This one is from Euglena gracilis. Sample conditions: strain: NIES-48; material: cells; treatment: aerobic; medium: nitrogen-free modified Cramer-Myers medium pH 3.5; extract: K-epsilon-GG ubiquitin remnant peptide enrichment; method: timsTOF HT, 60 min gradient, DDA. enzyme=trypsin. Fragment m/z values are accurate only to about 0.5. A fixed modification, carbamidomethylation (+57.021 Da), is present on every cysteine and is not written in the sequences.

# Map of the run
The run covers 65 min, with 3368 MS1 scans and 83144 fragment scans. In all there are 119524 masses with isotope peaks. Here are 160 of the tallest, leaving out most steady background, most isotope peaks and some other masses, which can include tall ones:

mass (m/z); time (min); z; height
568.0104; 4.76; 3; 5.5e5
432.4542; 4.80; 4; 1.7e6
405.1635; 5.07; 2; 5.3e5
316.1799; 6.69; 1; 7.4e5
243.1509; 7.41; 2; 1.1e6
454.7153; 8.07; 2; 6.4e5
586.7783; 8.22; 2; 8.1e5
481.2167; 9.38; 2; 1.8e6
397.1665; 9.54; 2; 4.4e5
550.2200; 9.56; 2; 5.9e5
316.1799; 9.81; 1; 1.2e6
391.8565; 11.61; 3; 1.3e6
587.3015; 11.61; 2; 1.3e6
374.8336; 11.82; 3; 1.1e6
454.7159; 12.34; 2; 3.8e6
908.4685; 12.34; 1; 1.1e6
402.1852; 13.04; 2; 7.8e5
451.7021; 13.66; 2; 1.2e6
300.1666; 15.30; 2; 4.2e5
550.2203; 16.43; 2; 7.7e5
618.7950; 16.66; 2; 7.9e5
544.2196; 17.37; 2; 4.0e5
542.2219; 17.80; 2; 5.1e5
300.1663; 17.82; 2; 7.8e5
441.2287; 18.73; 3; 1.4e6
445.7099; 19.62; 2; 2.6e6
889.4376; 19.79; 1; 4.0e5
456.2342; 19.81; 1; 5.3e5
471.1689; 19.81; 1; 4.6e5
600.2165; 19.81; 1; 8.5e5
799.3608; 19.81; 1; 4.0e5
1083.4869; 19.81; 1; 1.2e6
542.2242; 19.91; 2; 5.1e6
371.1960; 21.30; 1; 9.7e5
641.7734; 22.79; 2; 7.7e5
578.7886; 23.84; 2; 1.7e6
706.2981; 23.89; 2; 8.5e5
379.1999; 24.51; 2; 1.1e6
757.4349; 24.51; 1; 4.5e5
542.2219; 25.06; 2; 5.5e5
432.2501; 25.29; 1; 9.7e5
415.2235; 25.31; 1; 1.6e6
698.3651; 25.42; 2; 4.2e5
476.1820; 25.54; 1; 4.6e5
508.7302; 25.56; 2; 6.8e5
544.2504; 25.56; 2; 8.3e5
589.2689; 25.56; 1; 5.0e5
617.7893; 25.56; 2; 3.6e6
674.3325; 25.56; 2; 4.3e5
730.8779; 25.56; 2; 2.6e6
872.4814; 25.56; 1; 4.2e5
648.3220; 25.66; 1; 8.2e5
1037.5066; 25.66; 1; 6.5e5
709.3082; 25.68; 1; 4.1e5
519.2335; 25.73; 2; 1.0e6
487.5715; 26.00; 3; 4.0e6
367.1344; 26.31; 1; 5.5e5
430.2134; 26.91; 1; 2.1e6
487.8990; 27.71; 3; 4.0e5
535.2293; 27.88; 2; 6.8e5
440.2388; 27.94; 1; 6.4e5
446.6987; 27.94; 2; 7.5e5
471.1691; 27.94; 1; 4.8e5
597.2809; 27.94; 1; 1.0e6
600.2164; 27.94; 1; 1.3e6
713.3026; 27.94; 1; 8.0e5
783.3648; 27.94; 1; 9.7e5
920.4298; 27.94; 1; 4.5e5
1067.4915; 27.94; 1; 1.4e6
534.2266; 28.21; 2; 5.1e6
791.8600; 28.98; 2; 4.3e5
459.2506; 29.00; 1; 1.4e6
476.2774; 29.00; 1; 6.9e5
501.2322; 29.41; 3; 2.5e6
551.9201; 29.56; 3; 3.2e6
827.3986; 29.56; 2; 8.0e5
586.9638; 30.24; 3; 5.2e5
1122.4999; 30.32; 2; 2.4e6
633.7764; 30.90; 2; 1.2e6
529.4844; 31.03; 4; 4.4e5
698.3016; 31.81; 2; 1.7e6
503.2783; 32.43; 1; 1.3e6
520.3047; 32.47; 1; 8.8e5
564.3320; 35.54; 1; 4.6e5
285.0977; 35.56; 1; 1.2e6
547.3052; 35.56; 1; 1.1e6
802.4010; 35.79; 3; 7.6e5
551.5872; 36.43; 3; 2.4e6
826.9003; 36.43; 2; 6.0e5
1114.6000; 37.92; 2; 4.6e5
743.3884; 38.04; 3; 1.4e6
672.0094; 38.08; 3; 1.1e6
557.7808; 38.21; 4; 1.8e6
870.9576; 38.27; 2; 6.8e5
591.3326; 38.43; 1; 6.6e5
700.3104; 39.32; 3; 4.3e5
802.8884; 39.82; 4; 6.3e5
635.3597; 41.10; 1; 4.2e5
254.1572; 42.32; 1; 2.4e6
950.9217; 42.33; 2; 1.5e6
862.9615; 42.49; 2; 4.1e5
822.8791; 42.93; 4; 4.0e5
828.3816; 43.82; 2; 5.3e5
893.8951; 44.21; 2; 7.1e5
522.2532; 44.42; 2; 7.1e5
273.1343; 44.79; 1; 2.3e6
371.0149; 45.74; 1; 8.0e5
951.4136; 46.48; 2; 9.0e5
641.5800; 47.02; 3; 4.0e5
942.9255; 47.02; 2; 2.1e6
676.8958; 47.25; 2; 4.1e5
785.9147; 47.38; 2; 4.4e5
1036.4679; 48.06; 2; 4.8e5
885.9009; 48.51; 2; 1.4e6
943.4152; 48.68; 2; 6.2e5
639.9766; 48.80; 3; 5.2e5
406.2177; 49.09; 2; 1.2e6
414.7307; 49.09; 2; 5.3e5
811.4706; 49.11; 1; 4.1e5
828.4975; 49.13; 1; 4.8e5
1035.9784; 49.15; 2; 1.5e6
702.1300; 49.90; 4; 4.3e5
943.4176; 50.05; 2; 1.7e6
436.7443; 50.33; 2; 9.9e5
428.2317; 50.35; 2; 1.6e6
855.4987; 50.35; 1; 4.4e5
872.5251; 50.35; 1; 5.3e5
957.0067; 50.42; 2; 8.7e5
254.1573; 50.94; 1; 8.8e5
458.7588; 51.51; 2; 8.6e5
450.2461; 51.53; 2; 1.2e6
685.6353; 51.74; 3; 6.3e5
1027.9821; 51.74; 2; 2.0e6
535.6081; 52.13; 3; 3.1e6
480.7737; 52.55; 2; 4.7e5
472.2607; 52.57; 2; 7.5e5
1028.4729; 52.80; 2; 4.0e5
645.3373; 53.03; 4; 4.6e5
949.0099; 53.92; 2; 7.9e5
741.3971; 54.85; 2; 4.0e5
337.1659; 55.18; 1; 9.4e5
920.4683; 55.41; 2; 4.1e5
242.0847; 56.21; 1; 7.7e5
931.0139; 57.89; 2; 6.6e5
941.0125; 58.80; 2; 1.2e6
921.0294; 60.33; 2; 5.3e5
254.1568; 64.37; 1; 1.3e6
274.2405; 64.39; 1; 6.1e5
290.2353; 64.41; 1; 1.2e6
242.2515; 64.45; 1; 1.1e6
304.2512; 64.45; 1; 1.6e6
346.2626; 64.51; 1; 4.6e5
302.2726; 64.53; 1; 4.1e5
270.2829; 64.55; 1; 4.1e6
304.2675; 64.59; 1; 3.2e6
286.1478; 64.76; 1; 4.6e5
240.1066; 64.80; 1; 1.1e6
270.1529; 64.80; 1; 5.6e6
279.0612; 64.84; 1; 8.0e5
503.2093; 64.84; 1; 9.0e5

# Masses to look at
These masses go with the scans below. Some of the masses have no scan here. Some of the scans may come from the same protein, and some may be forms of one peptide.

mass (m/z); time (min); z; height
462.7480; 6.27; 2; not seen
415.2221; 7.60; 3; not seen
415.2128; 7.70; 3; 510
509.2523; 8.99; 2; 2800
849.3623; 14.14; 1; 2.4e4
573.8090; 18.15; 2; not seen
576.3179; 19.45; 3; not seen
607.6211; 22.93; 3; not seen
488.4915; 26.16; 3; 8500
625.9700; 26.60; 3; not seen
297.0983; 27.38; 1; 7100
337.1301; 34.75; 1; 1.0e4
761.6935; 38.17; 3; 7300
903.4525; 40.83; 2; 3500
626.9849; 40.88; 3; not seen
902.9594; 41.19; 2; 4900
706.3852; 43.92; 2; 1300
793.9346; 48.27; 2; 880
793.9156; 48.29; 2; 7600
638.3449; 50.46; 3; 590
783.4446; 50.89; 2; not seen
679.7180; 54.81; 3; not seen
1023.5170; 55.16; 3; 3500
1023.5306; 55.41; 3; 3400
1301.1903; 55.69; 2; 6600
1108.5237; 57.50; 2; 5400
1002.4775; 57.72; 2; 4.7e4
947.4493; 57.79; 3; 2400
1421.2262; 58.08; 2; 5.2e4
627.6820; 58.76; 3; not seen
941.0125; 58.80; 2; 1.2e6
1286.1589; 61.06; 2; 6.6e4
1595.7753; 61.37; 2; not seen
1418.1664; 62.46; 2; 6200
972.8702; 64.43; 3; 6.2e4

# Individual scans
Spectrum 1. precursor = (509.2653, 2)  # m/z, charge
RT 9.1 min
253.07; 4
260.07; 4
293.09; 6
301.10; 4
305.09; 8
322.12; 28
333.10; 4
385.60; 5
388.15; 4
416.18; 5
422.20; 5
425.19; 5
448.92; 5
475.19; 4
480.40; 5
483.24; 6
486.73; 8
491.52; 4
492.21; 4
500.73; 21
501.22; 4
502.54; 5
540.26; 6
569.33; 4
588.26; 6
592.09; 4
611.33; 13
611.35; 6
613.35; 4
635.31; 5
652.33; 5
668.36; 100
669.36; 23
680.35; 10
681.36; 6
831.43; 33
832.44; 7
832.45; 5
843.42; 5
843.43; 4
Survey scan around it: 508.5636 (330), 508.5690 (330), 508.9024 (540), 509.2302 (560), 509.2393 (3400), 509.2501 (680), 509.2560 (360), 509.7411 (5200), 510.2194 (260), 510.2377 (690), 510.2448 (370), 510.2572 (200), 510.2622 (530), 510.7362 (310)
Fragment annotation: 611.33 = y5, 668.36 = y6 +G, 831.43 = y7 +Y, 322.12 = a2, 843.42 = a7, 669.36 = y6 isotope, 832.44 = y7 isotope
Peptide call: WYGPNRPK
Reliability: 0.75

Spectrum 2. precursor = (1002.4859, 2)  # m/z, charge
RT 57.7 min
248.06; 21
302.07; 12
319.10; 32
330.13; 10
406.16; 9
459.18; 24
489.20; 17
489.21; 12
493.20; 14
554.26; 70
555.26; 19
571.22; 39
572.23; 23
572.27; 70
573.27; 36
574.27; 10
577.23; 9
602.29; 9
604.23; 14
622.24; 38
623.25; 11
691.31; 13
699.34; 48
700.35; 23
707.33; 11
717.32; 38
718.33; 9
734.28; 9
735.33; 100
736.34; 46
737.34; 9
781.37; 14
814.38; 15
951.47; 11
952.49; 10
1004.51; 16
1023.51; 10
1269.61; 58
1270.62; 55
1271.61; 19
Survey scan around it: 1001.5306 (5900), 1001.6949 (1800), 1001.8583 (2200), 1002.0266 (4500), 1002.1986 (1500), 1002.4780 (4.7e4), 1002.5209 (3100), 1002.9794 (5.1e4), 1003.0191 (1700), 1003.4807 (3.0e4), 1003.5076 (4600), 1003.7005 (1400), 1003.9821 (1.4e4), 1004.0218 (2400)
Fragment annotation: 248.06 = y2 +ND, 319.10 = y3 +A, 489.20 = y5 +GL, 602.29 = y6 +L, 699.34 = y7 +P, 1269.61 = y13, 459.18 = b4, 572.27 = b5 +L, 735.33 = b6 +Y, 302.07 = y3-NH3, 554.26 = b5-H2O, 717.32 = b6-H2O, 330.13 = a3, 707.33 = a6, 814.38 = y8 or b7-H2O, 555.26 = b5-H2O isotope, 700.35 = y7 isotope, 718.33 = b6-H2O isotope, 736.34 = b6 isotope, 1270.62 = y13 isotope
Peptide call: ELDTLYPGGPFDPLGLAND
Reliability: 0.99

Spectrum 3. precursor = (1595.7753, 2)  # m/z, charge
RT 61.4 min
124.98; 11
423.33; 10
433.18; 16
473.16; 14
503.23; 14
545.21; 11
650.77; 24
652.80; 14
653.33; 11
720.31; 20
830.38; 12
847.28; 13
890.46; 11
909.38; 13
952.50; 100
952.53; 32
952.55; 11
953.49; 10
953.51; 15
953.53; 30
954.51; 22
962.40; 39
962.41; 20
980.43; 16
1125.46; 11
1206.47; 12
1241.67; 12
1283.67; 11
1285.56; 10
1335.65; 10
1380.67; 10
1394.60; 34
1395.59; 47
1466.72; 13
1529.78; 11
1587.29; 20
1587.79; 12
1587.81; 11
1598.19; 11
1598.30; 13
Fragment annotation: 503.23 = y6, 962.40 = y10, 1125.46 = y11 +Y, 1394.60 = y14 +PGD, 952.50 = b9, 1283.67 = b12 +PAY
Peptide call: WLGPLTGQVPAYLTGELPGDYGWDTAGLGAD
Reliability: 0.60

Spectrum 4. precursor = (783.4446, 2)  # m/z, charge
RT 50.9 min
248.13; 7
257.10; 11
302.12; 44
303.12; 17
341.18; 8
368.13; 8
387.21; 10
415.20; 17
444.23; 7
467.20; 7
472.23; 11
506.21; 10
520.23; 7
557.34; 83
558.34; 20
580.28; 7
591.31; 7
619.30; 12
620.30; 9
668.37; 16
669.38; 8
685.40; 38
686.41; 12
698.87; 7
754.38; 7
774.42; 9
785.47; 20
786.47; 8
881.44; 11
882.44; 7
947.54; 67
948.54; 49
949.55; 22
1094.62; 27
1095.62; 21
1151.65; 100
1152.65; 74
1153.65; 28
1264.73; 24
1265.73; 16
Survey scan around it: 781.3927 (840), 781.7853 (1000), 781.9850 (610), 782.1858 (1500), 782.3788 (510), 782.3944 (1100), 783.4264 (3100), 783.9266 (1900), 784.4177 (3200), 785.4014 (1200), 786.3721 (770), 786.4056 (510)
Fragment annotation: 248.13 = y2 +TK, 557.34 = y5 +PLV, 685.40 = y6 +Q, 947.54 = y8 +YV, 1094.62 = y9 +F, 1151.65 = y10 +G, 1264.73 = y11 +L, 698.87 = y12++ +M, 302.12 = b3 +VAM, 415.20 = b4 +L, 472.23 = b5 +G, 619.30 = b6 +F, 881.44 = b8 +YV, 668.37 = y6-NH3, 387.21 = a4, 444.23 = a5, 591.31 = a6, 754.38 = a7, 774.42 = p-H2O++, 558.34 = y5 isotope, 669.38 = y6-NH3 isotope, 686.41 = y6 isotope, 882.44 = b8 isotope, 948.54 = y8 isotope, 1095.62 = y9 isotope, 1152.65 = y10 isotope, 1265.73 = y11 isotope
Peptide call: VAMLGFYVQPLVTK
Reliability: 0.99

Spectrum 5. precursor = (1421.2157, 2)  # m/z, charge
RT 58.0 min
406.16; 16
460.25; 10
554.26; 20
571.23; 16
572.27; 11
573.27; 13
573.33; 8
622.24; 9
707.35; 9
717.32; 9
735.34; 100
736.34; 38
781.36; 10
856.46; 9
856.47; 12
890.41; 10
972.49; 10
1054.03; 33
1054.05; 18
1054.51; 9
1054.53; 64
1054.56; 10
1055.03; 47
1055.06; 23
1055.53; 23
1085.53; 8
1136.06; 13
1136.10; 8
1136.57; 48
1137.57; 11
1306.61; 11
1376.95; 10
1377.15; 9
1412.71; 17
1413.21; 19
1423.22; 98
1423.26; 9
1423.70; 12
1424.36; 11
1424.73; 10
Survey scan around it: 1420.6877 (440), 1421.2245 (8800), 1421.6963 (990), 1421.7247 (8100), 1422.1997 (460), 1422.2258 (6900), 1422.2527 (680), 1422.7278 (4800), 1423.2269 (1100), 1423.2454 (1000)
Fragment annotation: 460.25 = y4, 573.27 = y5 +L, 856.47 = y8 +PDA, 1085.53 = y10 +ND, 1054.53 = y21++, 735.34 = b6, 554.26 = b5-H2O, 717.32 = b6-H2O, 707.35 = a6, 736.34 = b6 isotope
Peptide call: ELDTLYPGGPFDPLGLANDPDALAELK
Reliability: 0.60

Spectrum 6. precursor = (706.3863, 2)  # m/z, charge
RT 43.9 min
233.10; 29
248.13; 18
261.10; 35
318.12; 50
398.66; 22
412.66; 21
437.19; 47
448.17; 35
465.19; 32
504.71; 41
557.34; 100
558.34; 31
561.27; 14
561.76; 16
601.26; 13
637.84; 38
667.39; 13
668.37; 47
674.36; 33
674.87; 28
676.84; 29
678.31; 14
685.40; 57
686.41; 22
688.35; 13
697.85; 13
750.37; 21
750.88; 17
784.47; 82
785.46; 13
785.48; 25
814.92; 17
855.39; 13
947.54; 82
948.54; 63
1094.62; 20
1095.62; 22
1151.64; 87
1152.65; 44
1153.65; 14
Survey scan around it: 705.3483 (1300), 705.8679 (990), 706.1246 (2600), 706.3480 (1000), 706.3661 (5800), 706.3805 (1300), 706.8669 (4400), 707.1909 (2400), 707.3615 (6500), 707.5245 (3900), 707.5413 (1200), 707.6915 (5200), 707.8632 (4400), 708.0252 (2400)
Against scan 4, the neutral mass is about 154.12 Da lighter. The peaks in common include scan 4's y2, y5, y6, y8, y9 and y10. Moved by the same mass: that scan's b4 to 261.10 (b2 here), b5 to 318.12 (b3 here), b6 to 465.19 (b4 here).
Fragment annotation: 248.13 = y2 +TK, 557.34 = y5 +PLV, 685.40 = y6 +Q, 784.47 = y7 +V, 947.54 = y8 +Y, 1094.62 = y9 +F, 1151.64 = y10 +G, 261.10 = b2 +M(ox)L, 318.12 = b3 +G, 465.19 = b4 +F, 855.39 = b7 +YVQ, 667.39 = y6-H2O, 233.10 = a2, 437.19 = a4, 558.34 = y5 isotope, 686.41 = y6 isotope, 785.46 = y7 isotope, 948.54 = y8 isotope, 1152.65 = y10 isotope
Peptide call: M(ox)LGFYVQPLVTK
Reliability: 0.99

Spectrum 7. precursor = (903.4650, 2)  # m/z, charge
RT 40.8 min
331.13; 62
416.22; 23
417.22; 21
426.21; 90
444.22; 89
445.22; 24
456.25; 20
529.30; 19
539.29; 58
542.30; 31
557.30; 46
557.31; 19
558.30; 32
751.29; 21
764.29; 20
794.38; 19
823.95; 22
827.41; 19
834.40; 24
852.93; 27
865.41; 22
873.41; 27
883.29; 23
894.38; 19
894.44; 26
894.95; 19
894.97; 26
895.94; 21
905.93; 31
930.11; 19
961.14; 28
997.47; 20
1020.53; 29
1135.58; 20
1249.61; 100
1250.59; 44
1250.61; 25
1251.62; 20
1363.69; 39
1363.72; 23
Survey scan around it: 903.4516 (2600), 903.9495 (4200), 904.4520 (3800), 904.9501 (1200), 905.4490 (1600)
Fragment annotation: 542.30 = y5, 1020.53 = y9, 1249.61 = y12 +N(deam)GG, 852.93 = y17++, 331.13 = b4, 444.22 = b5 +I, 557.30 = b6 +L, 873.41 = b10, 426.21 = b5-H2O, 416.22 = a5, 529.30 = a6, 539.29 = b6-H2O or y10++, 894.44 = p-H2O++, 445.22 = b5 isotope, 1250.59 = y12 isotope
Peptide call: TGATILN(deam)GGSIDYLANPK
Reliability: 0.60

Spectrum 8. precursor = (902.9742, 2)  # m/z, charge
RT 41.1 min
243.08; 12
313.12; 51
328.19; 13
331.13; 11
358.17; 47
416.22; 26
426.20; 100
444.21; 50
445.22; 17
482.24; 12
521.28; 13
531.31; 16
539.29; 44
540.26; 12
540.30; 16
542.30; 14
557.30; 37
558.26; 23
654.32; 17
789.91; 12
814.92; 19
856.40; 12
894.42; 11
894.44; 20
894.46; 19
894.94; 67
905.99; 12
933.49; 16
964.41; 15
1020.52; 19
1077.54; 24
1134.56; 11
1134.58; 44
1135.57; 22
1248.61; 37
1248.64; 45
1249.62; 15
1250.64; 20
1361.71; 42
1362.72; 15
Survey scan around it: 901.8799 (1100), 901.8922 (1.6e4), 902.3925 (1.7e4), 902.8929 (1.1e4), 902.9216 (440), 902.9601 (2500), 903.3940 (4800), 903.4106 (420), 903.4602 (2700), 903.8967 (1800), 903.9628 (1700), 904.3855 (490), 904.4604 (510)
Fragment annotation: 358.17 = y3 +NPK, 542.30 = y5 +LA, 933.49 = y8 +IDY, 1020.52 = y9 +S, 1077.54 = y10 +G, 1134.58 = y11 +G, 1248.64 = y12 +N, 1361.71 = y13 +L, 331.13 = b4, 444.21 = b5 +I, 557.30 = b6 +L, 814.92 = y16-H2O++, 313.12 = b4-H2O, 426.20 = b5-H2O, 654.32 = b7-NH3, 416.22 = a5, 539.29 = b6-H2O or y10++, 894.94 = p-NH3++, 445.22 = b5 isotope, 1135.57 = y11 isotope, 1249.62 = y12 isotope, 1362.72 = y13 isotope
Peptide call: TGATILNGGSIDYLANPK
Reliability: 0.99

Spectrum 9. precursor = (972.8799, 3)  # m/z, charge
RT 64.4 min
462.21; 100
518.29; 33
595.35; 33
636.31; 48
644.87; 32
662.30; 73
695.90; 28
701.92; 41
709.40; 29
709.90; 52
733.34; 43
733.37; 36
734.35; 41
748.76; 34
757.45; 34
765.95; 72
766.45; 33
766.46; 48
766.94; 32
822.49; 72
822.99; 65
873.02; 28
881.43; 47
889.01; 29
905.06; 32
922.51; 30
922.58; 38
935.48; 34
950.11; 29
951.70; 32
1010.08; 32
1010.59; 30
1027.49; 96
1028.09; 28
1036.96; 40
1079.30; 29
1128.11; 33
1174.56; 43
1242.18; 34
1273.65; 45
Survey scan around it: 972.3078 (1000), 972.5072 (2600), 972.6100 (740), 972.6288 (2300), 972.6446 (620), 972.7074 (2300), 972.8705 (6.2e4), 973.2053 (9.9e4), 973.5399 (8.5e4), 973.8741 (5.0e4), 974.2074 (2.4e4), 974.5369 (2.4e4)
Fragment annotation: 462.21 = y3 +TWR, 662.30 = y5 +AE, 733.34 = y6 +A, 1027.49 = y8 +FF, 1174.56 = y9 +F, 1273.65 = y10 +V, 1028.09 = y17++, 1242.18 = y21++, 935.48 = y24+++ +IHA, 636.31 = b6, 595.35 = b11++, 644.87 = b12++ +V, 701.92 = b13++ +L, 765.95 = b14++ +E, 822.49 = b15++ +L, 1128.11 = b20++
Peptide call: LIHASNLLLTLVLELVFFFAAETWR
Reliability: 0.99

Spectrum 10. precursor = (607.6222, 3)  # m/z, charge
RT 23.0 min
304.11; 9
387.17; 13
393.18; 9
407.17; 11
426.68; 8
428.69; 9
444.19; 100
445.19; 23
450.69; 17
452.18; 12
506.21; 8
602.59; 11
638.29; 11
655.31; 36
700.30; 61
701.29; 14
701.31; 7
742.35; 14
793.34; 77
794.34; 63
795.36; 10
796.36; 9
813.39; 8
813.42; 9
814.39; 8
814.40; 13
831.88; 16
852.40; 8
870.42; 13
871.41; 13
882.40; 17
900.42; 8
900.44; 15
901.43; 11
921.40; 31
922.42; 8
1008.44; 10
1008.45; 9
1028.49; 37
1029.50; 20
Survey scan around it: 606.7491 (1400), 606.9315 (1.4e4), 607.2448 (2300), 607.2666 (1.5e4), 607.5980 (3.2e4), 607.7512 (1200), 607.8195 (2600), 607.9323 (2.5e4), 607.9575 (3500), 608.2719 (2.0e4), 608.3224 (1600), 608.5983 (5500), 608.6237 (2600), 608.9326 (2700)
Fragment annotation: 387.17 = y3 +PDR, 444.19 = y4 +G, 304.11 = y5++ +Y, 793.34 = y6 +W, 921.40 = y7 +Q, 1008.44 = y8 +S, 831.88 = y14++, 700.30 = b7, 813.42 = b8 +L, 407.17 = b8++, 900.44 = b9 +S, 450.69 = b9++, 1028.49 = b10 +Q, 882.40 = b9-H2O, 506.21 = b10-NH3++ or b10-H2O++, 445.19 = y4 isotope, 701.29 = b7 isotope, 901.43 = b9 isotope, 922.42 = y7 isotope, 1029.50 = b10 isotope
Peptide call: SAPKSDNLSQWYGPDR
Reliability: 0.99

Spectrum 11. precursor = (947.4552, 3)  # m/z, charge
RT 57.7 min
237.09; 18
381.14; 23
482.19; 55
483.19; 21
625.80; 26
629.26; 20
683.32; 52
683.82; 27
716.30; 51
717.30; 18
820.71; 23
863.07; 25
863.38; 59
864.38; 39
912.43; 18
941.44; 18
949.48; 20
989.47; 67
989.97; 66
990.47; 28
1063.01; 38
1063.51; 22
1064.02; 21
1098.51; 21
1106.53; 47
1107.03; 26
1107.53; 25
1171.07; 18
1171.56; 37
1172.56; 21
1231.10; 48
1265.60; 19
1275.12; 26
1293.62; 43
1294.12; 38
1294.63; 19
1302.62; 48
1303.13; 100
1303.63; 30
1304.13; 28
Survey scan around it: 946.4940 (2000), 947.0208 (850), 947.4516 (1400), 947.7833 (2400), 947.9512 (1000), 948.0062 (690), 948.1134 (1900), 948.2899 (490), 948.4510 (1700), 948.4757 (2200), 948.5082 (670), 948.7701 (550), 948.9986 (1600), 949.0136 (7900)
Fragment annotation: 237.09 = y2 +FA, 381.14 = y4 +SG, 482.19 = y5 +T, 629.26 = y6 +F, 716.30 = y7 +S, 863.38 = y8 +F, 625.80 = b12++, 683.32 = b13++ +D, 989.47 = b19++, 1063.01 = b20++ +F, 1106.53 = b21++ +S, 1302.62 = b25++, 912.43 = b9-NH3, 1171.07 = b22-H2O++, 1293.62 = b25-H2O++, 1265.60 = b24-NH3++ or b24-H2O++, 941.44 = p-H2O+++, 483.19 = y5 isotope, 717.30 = y7 isotope, 864.38 = y8 isotope
Peptide call: AGPVENLTFHLADPSSNNIFSFTSGFA
Reliability: 0.90

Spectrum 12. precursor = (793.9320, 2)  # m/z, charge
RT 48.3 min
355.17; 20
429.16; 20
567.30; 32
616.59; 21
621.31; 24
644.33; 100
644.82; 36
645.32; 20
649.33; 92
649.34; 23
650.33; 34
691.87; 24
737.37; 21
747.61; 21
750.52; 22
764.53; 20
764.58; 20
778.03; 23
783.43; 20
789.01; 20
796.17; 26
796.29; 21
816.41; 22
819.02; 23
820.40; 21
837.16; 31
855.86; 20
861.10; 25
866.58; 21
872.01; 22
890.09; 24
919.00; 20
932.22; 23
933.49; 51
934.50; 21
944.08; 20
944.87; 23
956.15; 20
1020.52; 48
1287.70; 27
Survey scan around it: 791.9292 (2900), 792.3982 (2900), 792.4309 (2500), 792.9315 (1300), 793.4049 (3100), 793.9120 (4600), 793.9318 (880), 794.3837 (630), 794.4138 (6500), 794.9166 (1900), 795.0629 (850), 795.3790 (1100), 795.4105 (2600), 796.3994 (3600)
Fragment annotation: 649.33 = y5, 933.49 = y9, 1020.52 = y10 +S, 1287.70 = y13 +GPL, 644.33 = y13++, 567.30 = b5, 934.50 = y9 isotope
Peptide call: WLGPLSGGAVPEYLK
Reliability: 0.90

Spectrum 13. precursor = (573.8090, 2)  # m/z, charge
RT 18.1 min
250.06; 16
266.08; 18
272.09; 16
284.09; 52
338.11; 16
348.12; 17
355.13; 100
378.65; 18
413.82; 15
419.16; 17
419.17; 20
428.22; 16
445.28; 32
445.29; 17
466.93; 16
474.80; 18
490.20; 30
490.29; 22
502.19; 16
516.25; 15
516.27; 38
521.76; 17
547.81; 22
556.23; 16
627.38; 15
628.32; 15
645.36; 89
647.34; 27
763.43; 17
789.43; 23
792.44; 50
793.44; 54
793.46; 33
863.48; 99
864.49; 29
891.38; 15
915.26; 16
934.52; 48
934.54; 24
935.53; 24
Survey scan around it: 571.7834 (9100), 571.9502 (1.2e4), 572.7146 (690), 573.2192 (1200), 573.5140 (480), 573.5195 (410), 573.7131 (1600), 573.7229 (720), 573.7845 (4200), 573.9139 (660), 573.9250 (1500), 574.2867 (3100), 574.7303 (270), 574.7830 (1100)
Fragment annotation: 445.28 = y4, 645.36 = y6 +AE, 792.44 = y7 +F, 863.48 = y8 +A, 934.52 = y9 +A, 516.27 = y10++ +P, 284.09 = b3 +DPA, 355.13 = b4 +A, 502.19 = b5 +F, 428.22 = y4-NH3, 627.38 = y6-H2O, 628.32 = y6-NH3, 266.08 = b3-H2O, 864.49 = y8 isotope
Peptide call: DPAAFAEAKVK
Reliability: 0.99

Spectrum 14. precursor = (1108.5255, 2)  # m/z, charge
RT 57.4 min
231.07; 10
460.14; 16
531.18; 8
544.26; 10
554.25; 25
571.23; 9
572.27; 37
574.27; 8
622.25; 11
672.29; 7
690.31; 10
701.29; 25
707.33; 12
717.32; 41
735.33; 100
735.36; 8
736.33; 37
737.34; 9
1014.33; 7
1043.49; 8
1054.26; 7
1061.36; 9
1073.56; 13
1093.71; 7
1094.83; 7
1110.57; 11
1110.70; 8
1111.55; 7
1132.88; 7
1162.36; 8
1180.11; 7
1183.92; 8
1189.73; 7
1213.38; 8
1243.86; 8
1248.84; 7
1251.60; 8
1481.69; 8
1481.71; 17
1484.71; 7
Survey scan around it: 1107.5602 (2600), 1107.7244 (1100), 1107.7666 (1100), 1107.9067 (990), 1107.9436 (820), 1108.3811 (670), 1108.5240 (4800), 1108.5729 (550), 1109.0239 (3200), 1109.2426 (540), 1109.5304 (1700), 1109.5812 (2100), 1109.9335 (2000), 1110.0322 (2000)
Relative to scan 2, the neutral mass is about 212.08 Da heavier. The peaks in common include that scan's b5 and b6. Shifted by that mass: that scan's y2 to 460.14 (y4 here), y3 to 531.18 (y5 here), y5 to 701.29 (y7 here), y13 to 1481.71 (y15 here).
Fragment annotation: 231.07 = y2 +PD, 460.14 = y4 +ND, 531.18 = y5 +A, 701.29 = y7 +GL, 1481.71 = y15, 572.27 = b5, 735.33 = b6 +Y, 1043.49 = b10, 554.25 = b5-H2O, 717.32 = b6-H2O, 544.26 = a5, 707.33 = a6
Peptide call: ELDTLYPGGPFDPLGLANDPD
Reliability: 0.90

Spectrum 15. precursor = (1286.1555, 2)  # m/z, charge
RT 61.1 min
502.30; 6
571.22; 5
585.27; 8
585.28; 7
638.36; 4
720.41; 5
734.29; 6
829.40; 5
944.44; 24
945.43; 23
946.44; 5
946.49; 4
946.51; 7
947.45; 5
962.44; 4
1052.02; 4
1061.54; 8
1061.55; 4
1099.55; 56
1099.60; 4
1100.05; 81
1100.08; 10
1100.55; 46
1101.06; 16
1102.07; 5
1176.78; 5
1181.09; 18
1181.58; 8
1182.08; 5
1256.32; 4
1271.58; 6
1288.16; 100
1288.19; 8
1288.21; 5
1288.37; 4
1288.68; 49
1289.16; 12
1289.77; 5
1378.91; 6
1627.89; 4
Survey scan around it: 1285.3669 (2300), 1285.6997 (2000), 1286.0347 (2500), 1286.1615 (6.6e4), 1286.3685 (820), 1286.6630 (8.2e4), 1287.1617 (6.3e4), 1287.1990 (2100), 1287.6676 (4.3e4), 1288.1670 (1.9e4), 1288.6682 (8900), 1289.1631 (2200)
Fragment annotation: 502.30 = y4, 720.41 = y6 +AF, 946.51 = y8 +PE, 1061.54 = y9 +D, 1627.89 = y15, 1100.05 = y21++, 1181.09 = y22++ +Y, 585.27 = b6, 829.40 = b8 +PF, 944.44 = b9 +D, 947.45 = y8 isotope
Peptide call: PLYPGGPFDPLGLADDPEAFLELK
Reliability: 0.90

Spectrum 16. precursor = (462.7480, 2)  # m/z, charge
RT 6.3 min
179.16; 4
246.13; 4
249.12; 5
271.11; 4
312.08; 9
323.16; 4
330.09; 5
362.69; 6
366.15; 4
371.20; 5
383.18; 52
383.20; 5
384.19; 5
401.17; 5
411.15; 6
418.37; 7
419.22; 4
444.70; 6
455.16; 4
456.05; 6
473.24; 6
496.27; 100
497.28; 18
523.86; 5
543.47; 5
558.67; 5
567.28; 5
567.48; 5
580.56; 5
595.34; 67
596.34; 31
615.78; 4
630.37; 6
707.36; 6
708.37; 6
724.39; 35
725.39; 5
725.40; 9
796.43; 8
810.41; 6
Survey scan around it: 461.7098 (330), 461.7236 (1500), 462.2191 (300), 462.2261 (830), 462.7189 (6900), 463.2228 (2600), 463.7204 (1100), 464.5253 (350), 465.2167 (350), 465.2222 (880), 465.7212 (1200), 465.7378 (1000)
Fragment annotation: 246.13 = y2 +AR, 383.18 = y3 +H, 496.27 = y4 +I, 595.34 = y5 +V, 724.39 = y6 +E, 330.09 = b3 +EAE, 366.15 = y3-NH3, 707.36 = y6-NH3, 312.08 = b3-H2O, 411.15 = b4-H2O, 497.28 = y4 isotope, 596.34 = y5 isotope, 725.39 = y6 isotope
Peptide call: EAEVIHAR
Reliability: 0.99

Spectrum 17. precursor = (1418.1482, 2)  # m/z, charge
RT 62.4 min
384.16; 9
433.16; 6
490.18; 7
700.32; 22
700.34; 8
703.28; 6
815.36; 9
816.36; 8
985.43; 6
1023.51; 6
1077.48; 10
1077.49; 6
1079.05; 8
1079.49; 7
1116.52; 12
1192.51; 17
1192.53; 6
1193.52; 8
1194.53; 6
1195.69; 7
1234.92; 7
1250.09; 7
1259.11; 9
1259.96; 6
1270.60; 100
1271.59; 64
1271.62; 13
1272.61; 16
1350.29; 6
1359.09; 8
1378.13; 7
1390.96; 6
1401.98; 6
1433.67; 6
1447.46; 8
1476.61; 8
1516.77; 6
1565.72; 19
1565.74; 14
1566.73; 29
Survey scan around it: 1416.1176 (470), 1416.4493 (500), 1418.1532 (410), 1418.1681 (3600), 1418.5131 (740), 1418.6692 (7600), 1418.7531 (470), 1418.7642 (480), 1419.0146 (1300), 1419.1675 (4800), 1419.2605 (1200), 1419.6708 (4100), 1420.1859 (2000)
Fragment annotation: 433.16 = y4, 490.18 = y5 +G, 700.32 = y7 +PL, 815.36 = y8 +D, 1116.52 = y11 +GPF, 1270.60 = y13 +PG, 1433.67 = y14 +Y, 1077.48 = b12, 1192.51 = b13 +D, 1565.72 = b16 +PLY, 384.16 = b5-H2O, 703.28 = b8-H2O, 1271.59 = y13 isotope
Peptide call: SAGSVGDFGADLDPLYPGGPFDPLGLADD
Reliability: 0.90

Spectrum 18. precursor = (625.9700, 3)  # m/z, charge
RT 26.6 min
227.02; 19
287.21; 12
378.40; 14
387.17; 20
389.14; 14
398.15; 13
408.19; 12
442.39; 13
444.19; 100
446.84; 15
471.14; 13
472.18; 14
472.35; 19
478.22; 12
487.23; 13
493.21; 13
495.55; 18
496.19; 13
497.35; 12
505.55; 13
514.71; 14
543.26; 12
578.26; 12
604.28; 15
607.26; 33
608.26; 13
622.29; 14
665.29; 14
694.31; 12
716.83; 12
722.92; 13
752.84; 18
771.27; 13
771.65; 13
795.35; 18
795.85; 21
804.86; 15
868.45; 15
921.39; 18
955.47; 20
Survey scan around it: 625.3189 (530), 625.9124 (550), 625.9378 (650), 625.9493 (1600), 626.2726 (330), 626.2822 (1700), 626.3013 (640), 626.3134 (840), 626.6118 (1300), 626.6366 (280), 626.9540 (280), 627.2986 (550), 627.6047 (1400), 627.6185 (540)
Fragment annotation: 387.17 = y3 +PDR, 444.19 = y4 +G, 607.26 = y5 +Y, 921.39 = y7 +QW, 795.85 = y14++, 287.21 = b3 +SKA, 378.40 = b8++, 868.45 = b9 +L, 955.47 = b10 +S, 478.22 = b10++, 716.83 = b13++ +QWY, 608.26 = y5 isotope
Peptide call: SKAPAADNLSQWYGPDR
Reliability: 0.90

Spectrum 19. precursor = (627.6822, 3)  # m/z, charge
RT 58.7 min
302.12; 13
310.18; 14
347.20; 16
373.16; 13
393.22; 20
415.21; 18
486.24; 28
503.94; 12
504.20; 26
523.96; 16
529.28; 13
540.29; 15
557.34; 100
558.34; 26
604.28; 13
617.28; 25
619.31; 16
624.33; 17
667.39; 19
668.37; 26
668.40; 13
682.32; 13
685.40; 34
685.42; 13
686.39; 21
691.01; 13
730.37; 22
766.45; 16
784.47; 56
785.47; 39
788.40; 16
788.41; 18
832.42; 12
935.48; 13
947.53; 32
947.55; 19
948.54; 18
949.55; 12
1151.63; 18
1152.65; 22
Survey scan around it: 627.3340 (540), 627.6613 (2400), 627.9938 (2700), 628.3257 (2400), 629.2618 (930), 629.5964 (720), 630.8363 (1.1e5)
Relative to scan 4, the neutral mass is about 315.15 Da heavier. Recurring here: scan 4's y5, y6, y8 and y10. Moved by the same mass: scan 4's b3 to 617.28 (b6 here), b4 to 730.37 (b7 here).
Fragment annotation: 347.20 = y3 +VTK, 557.34 = y5 +PL, 685.40 = y6 +Q, 784.47 = y7 +V, 947.53 = y8 +Y, 1151.63 = y10 +GF, 415.21 = b4, 486.24 = b5 +A, 617.28 = b6 +M, 730.37 = b7 +L, 667.39 = y6-H2O, 668.37 = y6-NH3, 766.45 = y7-H2O, 540.29 = y5-NH3 or b10-H2O++, 558.34 = y5 isotope
Peptide call: LAMVAMLGFYVQPLVTK
Reliability: 0.99

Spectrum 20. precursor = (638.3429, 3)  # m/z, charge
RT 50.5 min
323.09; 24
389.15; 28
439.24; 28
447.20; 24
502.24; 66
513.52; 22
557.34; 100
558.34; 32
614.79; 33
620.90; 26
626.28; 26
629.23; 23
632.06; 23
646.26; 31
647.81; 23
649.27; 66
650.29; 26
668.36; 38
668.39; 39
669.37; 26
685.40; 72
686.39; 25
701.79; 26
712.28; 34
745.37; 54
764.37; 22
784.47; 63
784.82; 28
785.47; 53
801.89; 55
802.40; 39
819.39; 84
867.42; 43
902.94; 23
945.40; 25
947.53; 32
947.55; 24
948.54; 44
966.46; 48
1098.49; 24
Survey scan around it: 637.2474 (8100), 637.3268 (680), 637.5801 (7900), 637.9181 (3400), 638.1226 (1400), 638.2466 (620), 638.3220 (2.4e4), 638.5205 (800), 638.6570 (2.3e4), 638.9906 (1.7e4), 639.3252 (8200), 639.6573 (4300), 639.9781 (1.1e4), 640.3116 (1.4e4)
Relative to scan 19, the neutral mass is about 31.98 Da heavier. The peaks in common include scan 19's y5, y6, y7 and y8. Shifted by that mass: that scan's b6 to 649.27.
Fragment annotation: 557.34 = y5, 685.40 = y6 +Q, 784.47 = y7 +V, 947.53 = y8 +Y, 502.24 = b5, 649.27 = b6 +M(ox), 819.39 = b8 +LG, 966.46 = b9 +F, 614.79 = b11++ +YV, 558.34 = y5 isotope, 650.29 = b6 isotope, 686.39 = y6 isotope
Peptide call: LAM(ox)VAM(ox)LGFYVQPLVTK
Reliability: 0.90

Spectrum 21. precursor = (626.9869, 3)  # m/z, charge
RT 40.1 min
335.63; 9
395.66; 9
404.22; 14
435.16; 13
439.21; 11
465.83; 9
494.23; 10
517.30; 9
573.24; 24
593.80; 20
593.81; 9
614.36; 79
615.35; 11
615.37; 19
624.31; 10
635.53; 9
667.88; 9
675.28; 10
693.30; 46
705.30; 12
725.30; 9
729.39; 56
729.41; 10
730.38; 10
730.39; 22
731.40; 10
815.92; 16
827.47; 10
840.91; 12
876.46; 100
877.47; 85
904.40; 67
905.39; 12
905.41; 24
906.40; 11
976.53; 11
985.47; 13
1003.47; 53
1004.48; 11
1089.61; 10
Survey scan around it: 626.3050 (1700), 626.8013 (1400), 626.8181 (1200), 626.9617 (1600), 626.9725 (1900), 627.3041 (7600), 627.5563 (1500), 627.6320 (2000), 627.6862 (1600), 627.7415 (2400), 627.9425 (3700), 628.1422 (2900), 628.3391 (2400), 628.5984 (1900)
Fragment annotation: 404.22 = y4, 517.30 = y5 +L, 614.36 = y6 +P, 729.39 = y7 +D, 876.46 = y8 +F, 1089.61 = y11 +GGV, 593.80 = y12++ +P, 840.91 = y16++, 693.30 = b6, 395.66 = b7++ +P, 1003.47 = b10 +GGV, 985.47 = b10-H2O, 624.31 = b12-H2O++, 675.28 = b6-H2O or y13++, 904.40 = b9 or y17++, 615.35 = y6 isotope, 1004.48 = b10 isotope
Peptide call: AQDKSYPGGVFDPLGLSK
Reliability: 0.99

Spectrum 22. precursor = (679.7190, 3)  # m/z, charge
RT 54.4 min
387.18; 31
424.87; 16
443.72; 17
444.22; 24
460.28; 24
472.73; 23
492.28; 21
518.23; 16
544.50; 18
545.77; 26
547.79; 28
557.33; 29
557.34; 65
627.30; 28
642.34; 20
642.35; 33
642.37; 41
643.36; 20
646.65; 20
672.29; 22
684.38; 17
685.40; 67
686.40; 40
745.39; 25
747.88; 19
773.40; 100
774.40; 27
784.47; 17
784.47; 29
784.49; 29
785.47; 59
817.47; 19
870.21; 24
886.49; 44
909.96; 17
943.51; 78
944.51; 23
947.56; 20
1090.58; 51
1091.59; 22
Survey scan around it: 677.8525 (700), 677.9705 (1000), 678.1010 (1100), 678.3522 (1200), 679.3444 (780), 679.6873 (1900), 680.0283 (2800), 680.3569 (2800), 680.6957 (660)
Relative to scan 19, this peptide measures about 156.11 Da heavier. Recurring here: scan 19's y5, y6, y7 and y8. Moved by the same mass: that scan's b5 to 642.37 (b6 here), b6 to 773.40 (b7 here), b7 to 886.49 (b8 here).
Fragment annotation: 460.28 = y4, 557.34 = y5 +P, 685.40 = y6 +Q, 784.47 = y7 +V, 947.56 = y8 +Y, 547.79 = y9++ +F, 642.37 = b6, 773.40 = b7 +M, 387.18 = b7++, 886.49 = b8 +L, 443.72 = b8++, 943.51 = b9 +G, 472.73 = b9++, 1090.58 = b10 +F, 545.77 = b10++, 627.30 = b11++ +Y, 745.39 = a7, 643.36 = b6 isotope, 774.40 = b7 isotope, 944.51 = b9 isotope, 1091.59 = b10 isotope
Peptide call: RLAMVAMLGFYVQPLVTK
Reliability: 0.99

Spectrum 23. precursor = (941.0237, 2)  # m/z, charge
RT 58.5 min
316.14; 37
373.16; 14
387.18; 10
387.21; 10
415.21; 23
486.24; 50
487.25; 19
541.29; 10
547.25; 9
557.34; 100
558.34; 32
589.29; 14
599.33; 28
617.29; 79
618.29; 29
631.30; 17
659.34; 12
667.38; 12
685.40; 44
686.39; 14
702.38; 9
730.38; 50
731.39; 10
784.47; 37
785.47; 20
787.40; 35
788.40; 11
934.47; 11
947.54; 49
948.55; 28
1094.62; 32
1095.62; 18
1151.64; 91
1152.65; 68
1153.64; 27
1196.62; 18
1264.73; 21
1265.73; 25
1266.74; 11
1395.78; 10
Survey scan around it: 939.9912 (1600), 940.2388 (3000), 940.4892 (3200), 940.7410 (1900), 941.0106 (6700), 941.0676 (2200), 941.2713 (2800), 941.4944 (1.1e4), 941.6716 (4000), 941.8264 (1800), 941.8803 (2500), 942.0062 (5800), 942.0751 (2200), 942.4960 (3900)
The same neutral mass as scan 19, in a different charge state and at about the same time. Recurring here: scan 19's b5, b6, b7, y5, y6, y7, y8 and y10.
Fragment annotation: 557.34 = y5, 685.40 = y6 +Q, 784.47 = y7 +V, 947.54 = y8 +Y, 1094.62 = y9 +F, 1151.64 = y10 +G, 1264.73 = y11 +L, 1395.78 = y12 +M, 316.14 = b3 +LAM, 415.21 = b4 +V, 486.24 = b5 +A, 617.29 = b6 +M, 730.38 = b7 +L, 787.40 = b8 +G, 934.47 = b9 +F, 1196.62 = b11 +YV, 667.38 = y6-H2O, 599.33 = b6-H2O, 387.21 = a4, 589.29 = a6, 702.38 = a7, 487.25 = b5 isotope, 558.34 = y5 isotope, 618.29 = b6 isotope, 686.39 = y6 isotope, 731.39 = b7 isotope, 785.47 = y7 isotope, 788.40 = b8 isotope, 948.55 = y8 isotope, 1095.62 = y9 isotope, 1152.65 = y10 isotope
Peptide call: LAMVAMLGFYVQPLVTK
Reliability: 0.99

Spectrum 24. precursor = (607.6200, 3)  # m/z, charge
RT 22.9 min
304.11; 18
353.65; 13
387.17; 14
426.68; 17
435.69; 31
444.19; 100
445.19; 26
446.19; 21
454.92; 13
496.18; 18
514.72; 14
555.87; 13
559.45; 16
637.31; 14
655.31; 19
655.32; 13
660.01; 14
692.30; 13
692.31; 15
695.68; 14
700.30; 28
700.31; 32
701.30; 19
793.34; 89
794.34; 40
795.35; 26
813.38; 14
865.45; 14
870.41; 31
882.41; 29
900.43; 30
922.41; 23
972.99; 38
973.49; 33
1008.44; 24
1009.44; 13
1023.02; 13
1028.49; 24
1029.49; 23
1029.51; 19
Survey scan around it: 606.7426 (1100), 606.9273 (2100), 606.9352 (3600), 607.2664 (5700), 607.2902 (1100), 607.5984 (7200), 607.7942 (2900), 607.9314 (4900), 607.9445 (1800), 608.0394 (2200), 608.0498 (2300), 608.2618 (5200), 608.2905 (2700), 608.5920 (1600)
The same precursor as scan 10 and at about the same time. Recurring here: that scan's b8, b9, b10, y3, y4, y5++, y6 and y8.
Fragment annotation: 387.17 = y3 +PDR, 444.19 = y4 +G, 304.11 = y5++ +Y, 793.34 = y6 +W, 1008.44 = y8 +SQ, 700.31 = b7, 813.38 = b8 +L, 900.43 = b9 +S, 1028.49 = b10 +Q, 514.72 = b10++, 882.41 = b9-H2O, 445.19 = y4 isotope, 794.34 = y6 isotope, 1009.44 = y8 isotope
Peptide call: SAPKSDNLSQWYGPDR
Reliability: 0.90

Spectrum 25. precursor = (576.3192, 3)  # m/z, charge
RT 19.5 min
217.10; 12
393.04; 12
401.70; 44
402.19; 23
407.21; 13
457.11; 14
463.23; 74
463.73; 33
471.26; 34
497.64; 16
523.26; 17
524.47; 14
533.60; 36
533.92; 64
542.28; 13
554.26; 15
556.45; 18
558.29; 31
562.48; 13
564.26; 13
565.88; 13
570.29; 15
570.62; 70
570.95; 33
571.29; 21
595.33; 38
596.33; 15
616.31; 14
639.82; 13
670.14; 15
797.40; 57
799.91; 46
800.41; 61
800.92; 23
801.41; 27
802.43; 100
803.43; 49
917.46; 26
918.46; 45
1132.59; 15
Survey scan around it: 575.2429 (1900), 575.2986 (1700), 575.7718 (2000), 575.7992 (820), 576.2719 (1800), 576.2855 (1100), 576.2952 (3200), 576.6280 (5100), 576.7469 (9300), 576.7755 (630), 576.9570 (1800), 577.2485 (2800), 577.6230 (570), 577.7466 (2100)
Fragment annotation: 471.26 = y4, 558.29 = y5 +S, 802.43 = y7 +PF, 401.70 = y7++, 917.46 = y8 +D, 523.26 = y9++ +K, 1132.59 = y10 +S, 616.31 = y11++ +V, 800.41 = y16++, 533.92 = y16+++, 595.33 = b7, 463.23 = b10++ +SKD, 407.21 = b5-H2O, 570.62 = p-H2O+++, 596.33 = b7 isotope, 803.43 = y7 isotope
Peptide call: KPAAGAVSKDPFSPLNK
Reliability: 0.99

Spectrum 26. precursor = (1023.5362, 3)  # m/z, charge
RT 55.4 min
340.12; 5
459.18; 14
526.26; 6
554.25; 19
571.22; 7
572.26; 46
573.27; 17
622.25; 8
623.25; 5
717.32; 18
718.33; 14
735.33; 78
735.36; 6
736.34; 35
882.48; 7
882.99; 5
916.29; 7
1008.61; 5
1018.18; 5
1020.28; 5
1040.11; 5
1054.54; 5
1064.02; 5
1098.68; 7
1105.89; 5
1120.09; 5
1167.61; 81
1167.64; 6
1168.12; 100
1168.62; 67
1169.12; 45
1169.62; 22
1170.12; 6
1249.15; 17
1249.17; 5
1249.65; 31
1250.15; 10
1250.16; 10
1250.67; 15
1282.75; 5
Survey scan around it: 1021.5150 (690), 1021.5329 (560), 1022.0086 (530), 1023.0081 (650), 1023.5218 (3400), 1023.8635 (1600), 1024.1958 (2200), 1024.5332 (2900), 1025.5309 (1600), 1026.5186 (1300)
Against scan 2, the neutral mass is about 1064.63 Da heavier. Recurring here: that scan's b4, b5 and b6.
Fragment annotation: 882.48 = y17++, 1168.12 = y23++, 1249.65 = y24++ +Y, 459.18 = b4, 572.26 = b5 +L, 735.33 = b6 +Y, 340.12 = b3-H2O, 554.25 = b5-H2O, 717.32 = b6-H2O, 1282.75 = b25-H2O++, 573.27 = b5 isotope
Peptide call: ELDTLYPGGPFDPLGLANDPDALAELKVK
Reliability: 0.60

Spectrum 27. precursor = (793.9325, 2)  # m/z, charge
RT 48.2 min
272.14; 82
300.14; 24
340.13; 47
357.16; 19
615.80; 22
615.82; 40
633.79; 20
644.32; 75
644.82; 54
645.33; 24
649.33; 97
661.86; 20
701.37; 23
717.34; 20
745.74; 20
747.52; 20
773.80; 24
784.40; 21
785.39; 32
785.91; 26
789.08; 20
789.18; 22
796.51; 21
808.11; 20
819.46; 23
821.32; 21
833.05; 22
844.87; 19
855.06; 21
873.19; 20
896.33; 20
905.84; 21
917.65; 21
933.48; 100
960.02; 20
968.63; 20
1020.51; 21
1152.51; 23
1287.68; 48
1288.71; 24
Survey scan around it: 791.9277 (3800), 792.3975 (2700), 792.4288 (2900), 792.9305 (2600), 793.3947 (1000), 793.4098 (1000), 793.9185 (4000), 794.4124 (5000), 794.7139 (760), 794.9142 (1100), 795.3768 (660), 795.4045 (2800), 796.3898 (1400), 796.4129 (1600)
Same precursor as scan 12 and at about the same time. Recurring here: scan 12's y5, y9, y10, y13 and y13++.
Fragment annotation: 649.33 = y5, 819.46 = y7 +AV, 933.48 = y9 +GG, 1020.51 = y10 +S, 615.82 = y12++ +PL, 1287.68 = y13 +G, 644.32 = y13++, 701.37 = y14++ +L, 300.14 = b2 +WL, 357.16 = b3 +G, 821.32 = b9-H2O, 272.14 = a2, 785.39 = p-H2O++, 785.91 = p-NH3++, 1288.71 = y13 isotope
Peptide call: WLGPLSGGAVPEYLK
Reliability: 0.99

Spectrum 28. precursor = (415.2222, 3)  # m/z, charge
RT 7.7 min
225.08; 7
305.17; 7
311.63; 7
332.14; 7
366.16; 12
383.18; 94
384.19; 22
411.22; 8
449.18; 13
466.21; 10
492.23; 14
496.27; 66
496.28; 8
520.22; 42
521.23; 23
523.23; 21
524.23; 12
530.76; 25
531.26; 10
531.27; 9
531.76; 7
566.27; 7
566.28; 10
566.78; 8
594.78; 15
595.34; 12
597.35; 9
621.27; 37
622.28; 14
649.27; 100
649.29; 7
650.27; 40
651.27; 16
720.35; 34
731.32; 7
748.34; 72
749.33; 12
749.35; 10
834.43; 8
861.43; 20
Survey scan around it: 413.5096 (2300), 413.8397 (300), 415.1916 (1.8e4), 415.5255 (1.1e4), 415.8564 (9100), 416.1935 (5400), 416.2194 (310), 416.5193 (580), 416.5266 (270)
Compared with scan 16, the neutral mass is about 319.16 Da heavier. The peaks in common include scan 16's y3, y4 and y5. Moved by the same mass: that scan's b3 to 649.27 (b5 here).
Fragment annotation: 383.18 = y3 +HAR, 496.27 = y4 +I, 595.34 = y5 +V, 449.18 = b3 +YRE, 225.08 = b3++, 520.22 = b4 +A, 649.27 = b5 +E, 748.34 = b6 +V, 861.43 = b7 +I, 731.32 = b6-NH3, 492.23 = a4, 384.19 = y3 isotope, 749.33 = b6 isotope
Peptide call: YREAEVIHAR
Reliability: 0.99

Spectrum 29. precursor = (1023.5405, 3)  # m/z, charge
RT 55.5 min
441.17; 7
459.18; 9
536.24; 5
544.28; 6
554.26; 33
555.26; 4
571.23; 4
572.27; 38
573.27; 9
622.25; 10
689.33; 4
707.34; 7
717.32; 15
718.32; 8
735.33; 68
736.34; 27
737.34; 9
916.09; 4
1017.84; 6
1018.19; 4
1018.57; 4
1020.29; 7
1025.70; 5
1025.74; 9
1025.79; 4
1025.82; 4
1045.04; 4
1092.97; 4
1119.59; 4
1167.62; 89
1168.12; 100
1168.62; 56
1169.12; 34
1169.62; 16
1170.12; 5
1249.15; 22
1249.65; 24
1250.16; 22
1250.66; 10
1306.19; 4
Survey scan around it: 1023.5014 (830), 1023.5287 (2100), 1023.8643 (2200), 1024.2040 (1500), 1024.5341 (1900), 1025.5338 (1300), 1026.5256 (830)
Compared with scan 2, this peptide measures about 1064.64 Da heavier. Shared peaks include that scan's b4, b5 and b6.
Fragment annotation: 1168.12 = y23++, 1249.15 = y24++ +Y, 459.18 = b4, 572.27 = b5 +L, 735.33 = b6 +Y, 441.17 = b4-H2O, 554.26 = b5-H2O, 717.32 = b6-H2O, 544.28 = a5, 707.34 = a6, 1017.84 = p-H2O+++, 555.26 = b5-H2O isotope, 573.27 = b5 isotope, 718.32 = b6-H2O isotope, 736.34 = b6 isotope
Peptide call: ELDTLYPGGPFDPLGLANDPDALAELKVK
Reliability: 0.60

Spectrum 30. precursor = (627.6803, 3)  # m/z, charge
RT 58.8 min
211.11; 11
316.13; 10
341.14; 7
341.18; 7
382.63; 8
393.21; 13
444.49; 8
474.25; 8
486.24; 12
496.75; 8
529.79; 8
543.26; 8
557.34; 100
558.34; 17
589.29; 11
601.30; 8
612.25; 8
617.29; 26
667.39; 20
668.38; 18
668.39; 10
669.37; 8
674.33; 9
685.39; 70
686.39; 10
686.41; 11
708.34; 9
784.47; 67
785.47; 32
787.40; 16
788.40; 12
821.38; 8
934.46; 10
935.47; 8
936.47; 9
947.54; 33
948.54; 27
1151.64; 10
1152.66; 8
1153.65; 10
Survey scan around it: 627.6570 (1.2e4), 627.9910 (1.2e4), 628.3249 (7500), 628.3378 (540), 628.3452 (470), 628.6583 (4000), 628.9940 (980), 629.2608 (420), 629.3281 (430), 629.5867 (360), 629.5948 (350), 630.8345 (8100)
The same precursor as scan 19 and at about the same time. Shared peaks include that scan's b5, b6, y5, y6, y7, y8 and y10.
Fragment annotation: 557.34 = y5, 685.39 = y6 +Q, 784.47 = y7 +V, 393.21 = y7++, 947.54 = y8 +Y, 474.25 = y8++, 1151.64 = y10 +GF, 316.13 = b3 +LAM, 486.24 = b5 +VA, 617.29 = b6 +M, 787.40 = b8 +LG, 934.46 = b9 +F, 667.39 = y6-H2O, 589.29 = a6, 558.34 = y5 isotope, 686.39 = y6 isotope, 785.47 = y7 isotope, 1152.66 = y10 isotope
Peptide call: LAMVAMLGFYVQPLVTK
Reliability: 0.99

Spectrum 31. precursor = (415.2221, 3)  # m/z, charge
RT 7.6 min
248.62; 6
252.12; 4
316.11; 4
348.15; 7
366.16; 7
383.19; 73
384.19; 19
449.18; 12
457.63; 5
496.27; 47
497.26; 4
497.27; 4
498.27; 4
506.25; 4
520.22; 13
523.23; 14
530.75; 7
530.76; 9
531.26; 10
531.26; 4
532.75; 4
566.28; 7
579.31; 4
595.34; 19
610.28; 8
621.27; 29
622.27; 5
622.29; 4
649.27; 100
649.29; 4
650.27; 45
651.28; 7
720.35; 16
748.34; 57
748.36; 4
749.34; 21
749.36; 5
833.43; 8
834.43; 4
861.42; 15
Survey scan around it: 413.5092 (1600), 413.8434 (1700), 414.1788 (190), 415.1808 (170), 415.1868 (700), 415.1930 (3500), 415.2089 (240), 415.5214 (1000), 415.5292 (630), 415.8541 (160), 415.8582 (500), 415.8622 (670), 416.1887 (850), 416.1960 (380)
The same precursor as scan 28 and at about the same time. The peaks in common include that scan's b3, b4, b5, b6, b7, y3, y4 and y5.
Fragment annotation: 383.19 = y3 +HAR, 496.27 = y4 +I, 248.62 = y4++, 595.34 = y5 +V, 449.18 = b3 +YRE, 520.22 = b4 +A, 649.27 = b5 +E, 748.34 = b6 +V, 861.42 = b7 +I, 316.11 = b5-H2O++, 621.27 = a5, 720.35 = a6, 384.19 = y3 isotope, 497.26 = y4 isotope
Peptide call: YREAEVIHAR
Reliability: 0.99

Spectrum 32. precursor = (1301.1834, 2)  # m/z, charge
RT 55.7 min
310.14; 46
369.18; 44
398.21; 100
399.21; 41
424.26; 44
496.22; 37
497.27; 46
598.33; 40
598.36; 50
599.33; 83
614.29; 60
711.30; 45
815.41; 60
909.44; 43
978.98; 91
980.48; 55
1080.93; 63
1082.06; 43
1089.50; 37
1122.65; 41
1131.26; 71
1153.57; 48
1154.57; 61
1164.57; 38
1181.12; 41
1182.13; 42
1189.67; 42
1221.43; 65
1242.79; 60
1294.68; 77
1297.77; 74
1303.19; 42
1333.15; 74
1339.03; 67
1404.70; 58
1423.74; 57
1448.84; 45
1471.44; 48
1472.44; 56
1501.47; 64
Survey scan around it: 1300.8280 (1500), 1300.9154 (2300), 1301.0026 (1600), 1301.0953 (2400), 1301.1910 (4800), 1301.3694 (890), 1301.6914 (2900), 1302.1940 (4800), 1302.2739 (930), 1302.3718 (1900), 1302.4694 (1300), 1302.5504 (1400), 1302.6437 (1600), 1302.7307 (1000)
Fragment annotation: 310.14 = y2 +YK, 496.22 = y3 +W, 909.44 = y8, 1153.57 = y10 +PF, 1423.74 = y13 +NGV, 1181.12 = y23++, 398.21 = b5, 497.27 = b6 +V, 598.36 = b7 +T, 1448.84 = b16
Peptide call: GALGVVTPELLAGNGVPFGEGAVWYK
Reliability: 0.90

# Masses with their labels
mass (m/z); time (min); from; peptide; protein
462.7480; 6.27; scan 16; EAEVIHAR; LHCPII
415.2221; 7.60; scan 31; YREAEVIHAR; LHCPII
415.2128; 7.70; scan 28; YREAEVIHAR; LHCPII
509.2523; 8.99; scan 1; WYGPNRPK (uncertain); LHCPII, if the peptide is right
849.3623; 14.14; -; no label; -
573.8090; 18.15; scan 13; DPAAFAEAKVK; LHCPII
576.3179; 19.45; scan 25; KPAAGAVSKDPFSPLNK; LHCPII
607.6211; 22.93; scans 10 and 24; SAPKSDNLSQWYGPDR; a variant or close relative of LHCPII
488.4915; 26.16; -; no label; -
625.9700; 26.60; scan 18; SKAPAADNLSQWYGPDR; a variant or close relative of LHCPII
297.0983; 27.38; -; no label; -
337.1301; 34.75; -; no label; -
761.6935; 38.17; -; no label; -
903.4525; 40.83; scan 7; TGATILN(deam)GGSIDYLANPK (uncertain); LHCPII, if the peptide is right
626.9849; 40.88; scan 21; AQDKSYPGGVFDPLGLSK; LHCPII
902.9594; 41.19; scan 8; TGATILNGGSIDYLANPK; LHCPII
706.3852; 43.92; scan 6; M(ox)LGFYVQPLVTK; LHCPII
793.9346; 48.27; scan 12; WLGPLSGGAVPEYLK; LHCPII
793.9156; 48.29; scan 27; WLGPLSGGAVPEYLK; LHCPII
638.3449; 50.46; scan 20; LAM(ox)VAM(ox)LGFYVQPLVTK; LHCPII
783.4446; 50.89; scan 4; VAMLGFYVQPLVTK; LHCPII
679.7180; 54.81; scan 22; RLAMVAMLGFYVQPLVTK; LHCPII
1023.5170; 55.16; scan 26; ELDTLYPGGPFDPLGLANDPDALAELKVK (uncertain); LHCPII, if the peptide is right
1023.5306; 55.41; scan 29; ELDTLYPGGPFDPLGLANDPDALAELKVK (uncertain); LHCPII, if the peptide is right
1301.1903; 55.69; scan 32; GALGVVTPELLAGNGVPFGEGAVWYK; LHCPII
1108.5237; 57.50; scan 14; ELDTLYPGGPFDPLGLANDPD; LHCPII
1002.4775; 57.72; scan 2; ELDTLYPGGPFDPLGLAND; LHCPII
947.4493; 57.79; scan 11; AGPVENLTFHLADPSSNNIFSFTSGFA; a variant or close relative of LHCPII
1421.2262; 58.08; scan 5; ELDTLYPGGPFDPLGLANDPDALAELK (uncertain); LHCPII, if the peptide is right
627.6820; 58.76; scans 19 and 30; LAMVAMLGFYVQPLVTK; LHCPII
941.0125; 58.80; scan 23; LAMVAMLGFYVQPLVTK; LHCPII
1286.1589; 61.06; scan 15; PLYPGGPFDPLGLADDPEAFLELK; LHCPII
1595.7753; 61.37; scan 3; WLGPLTGQVPAYLTGELPGDYGWDTAGLGAD (uncertain); a variant or close relative of LHCPII, if the peptide is right
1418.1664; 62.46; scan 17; SAGSVGDFGADLDPLYPGGPFDPLGLADD; LHCPII
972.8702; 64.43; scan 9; LIHASNLLLTLVLELVFFFAAETWR; LHCPII

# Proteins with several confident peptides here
- Scans 2, 4, 6, 8, 9, 10, 11, 12, 13, 14, 15, 16, 17, 18, 19, 20, 21, 22, 23, 24, 25, 27, 28, 30, 31 and 32: 20 peptides of Light harvesting chlorophyll a /b binding protein of PSII (LHCPII, Q39725, Euglena gracilis) or of its close relatives. Scans 1, 3, 5, 7, 26 and 29 may belong here too.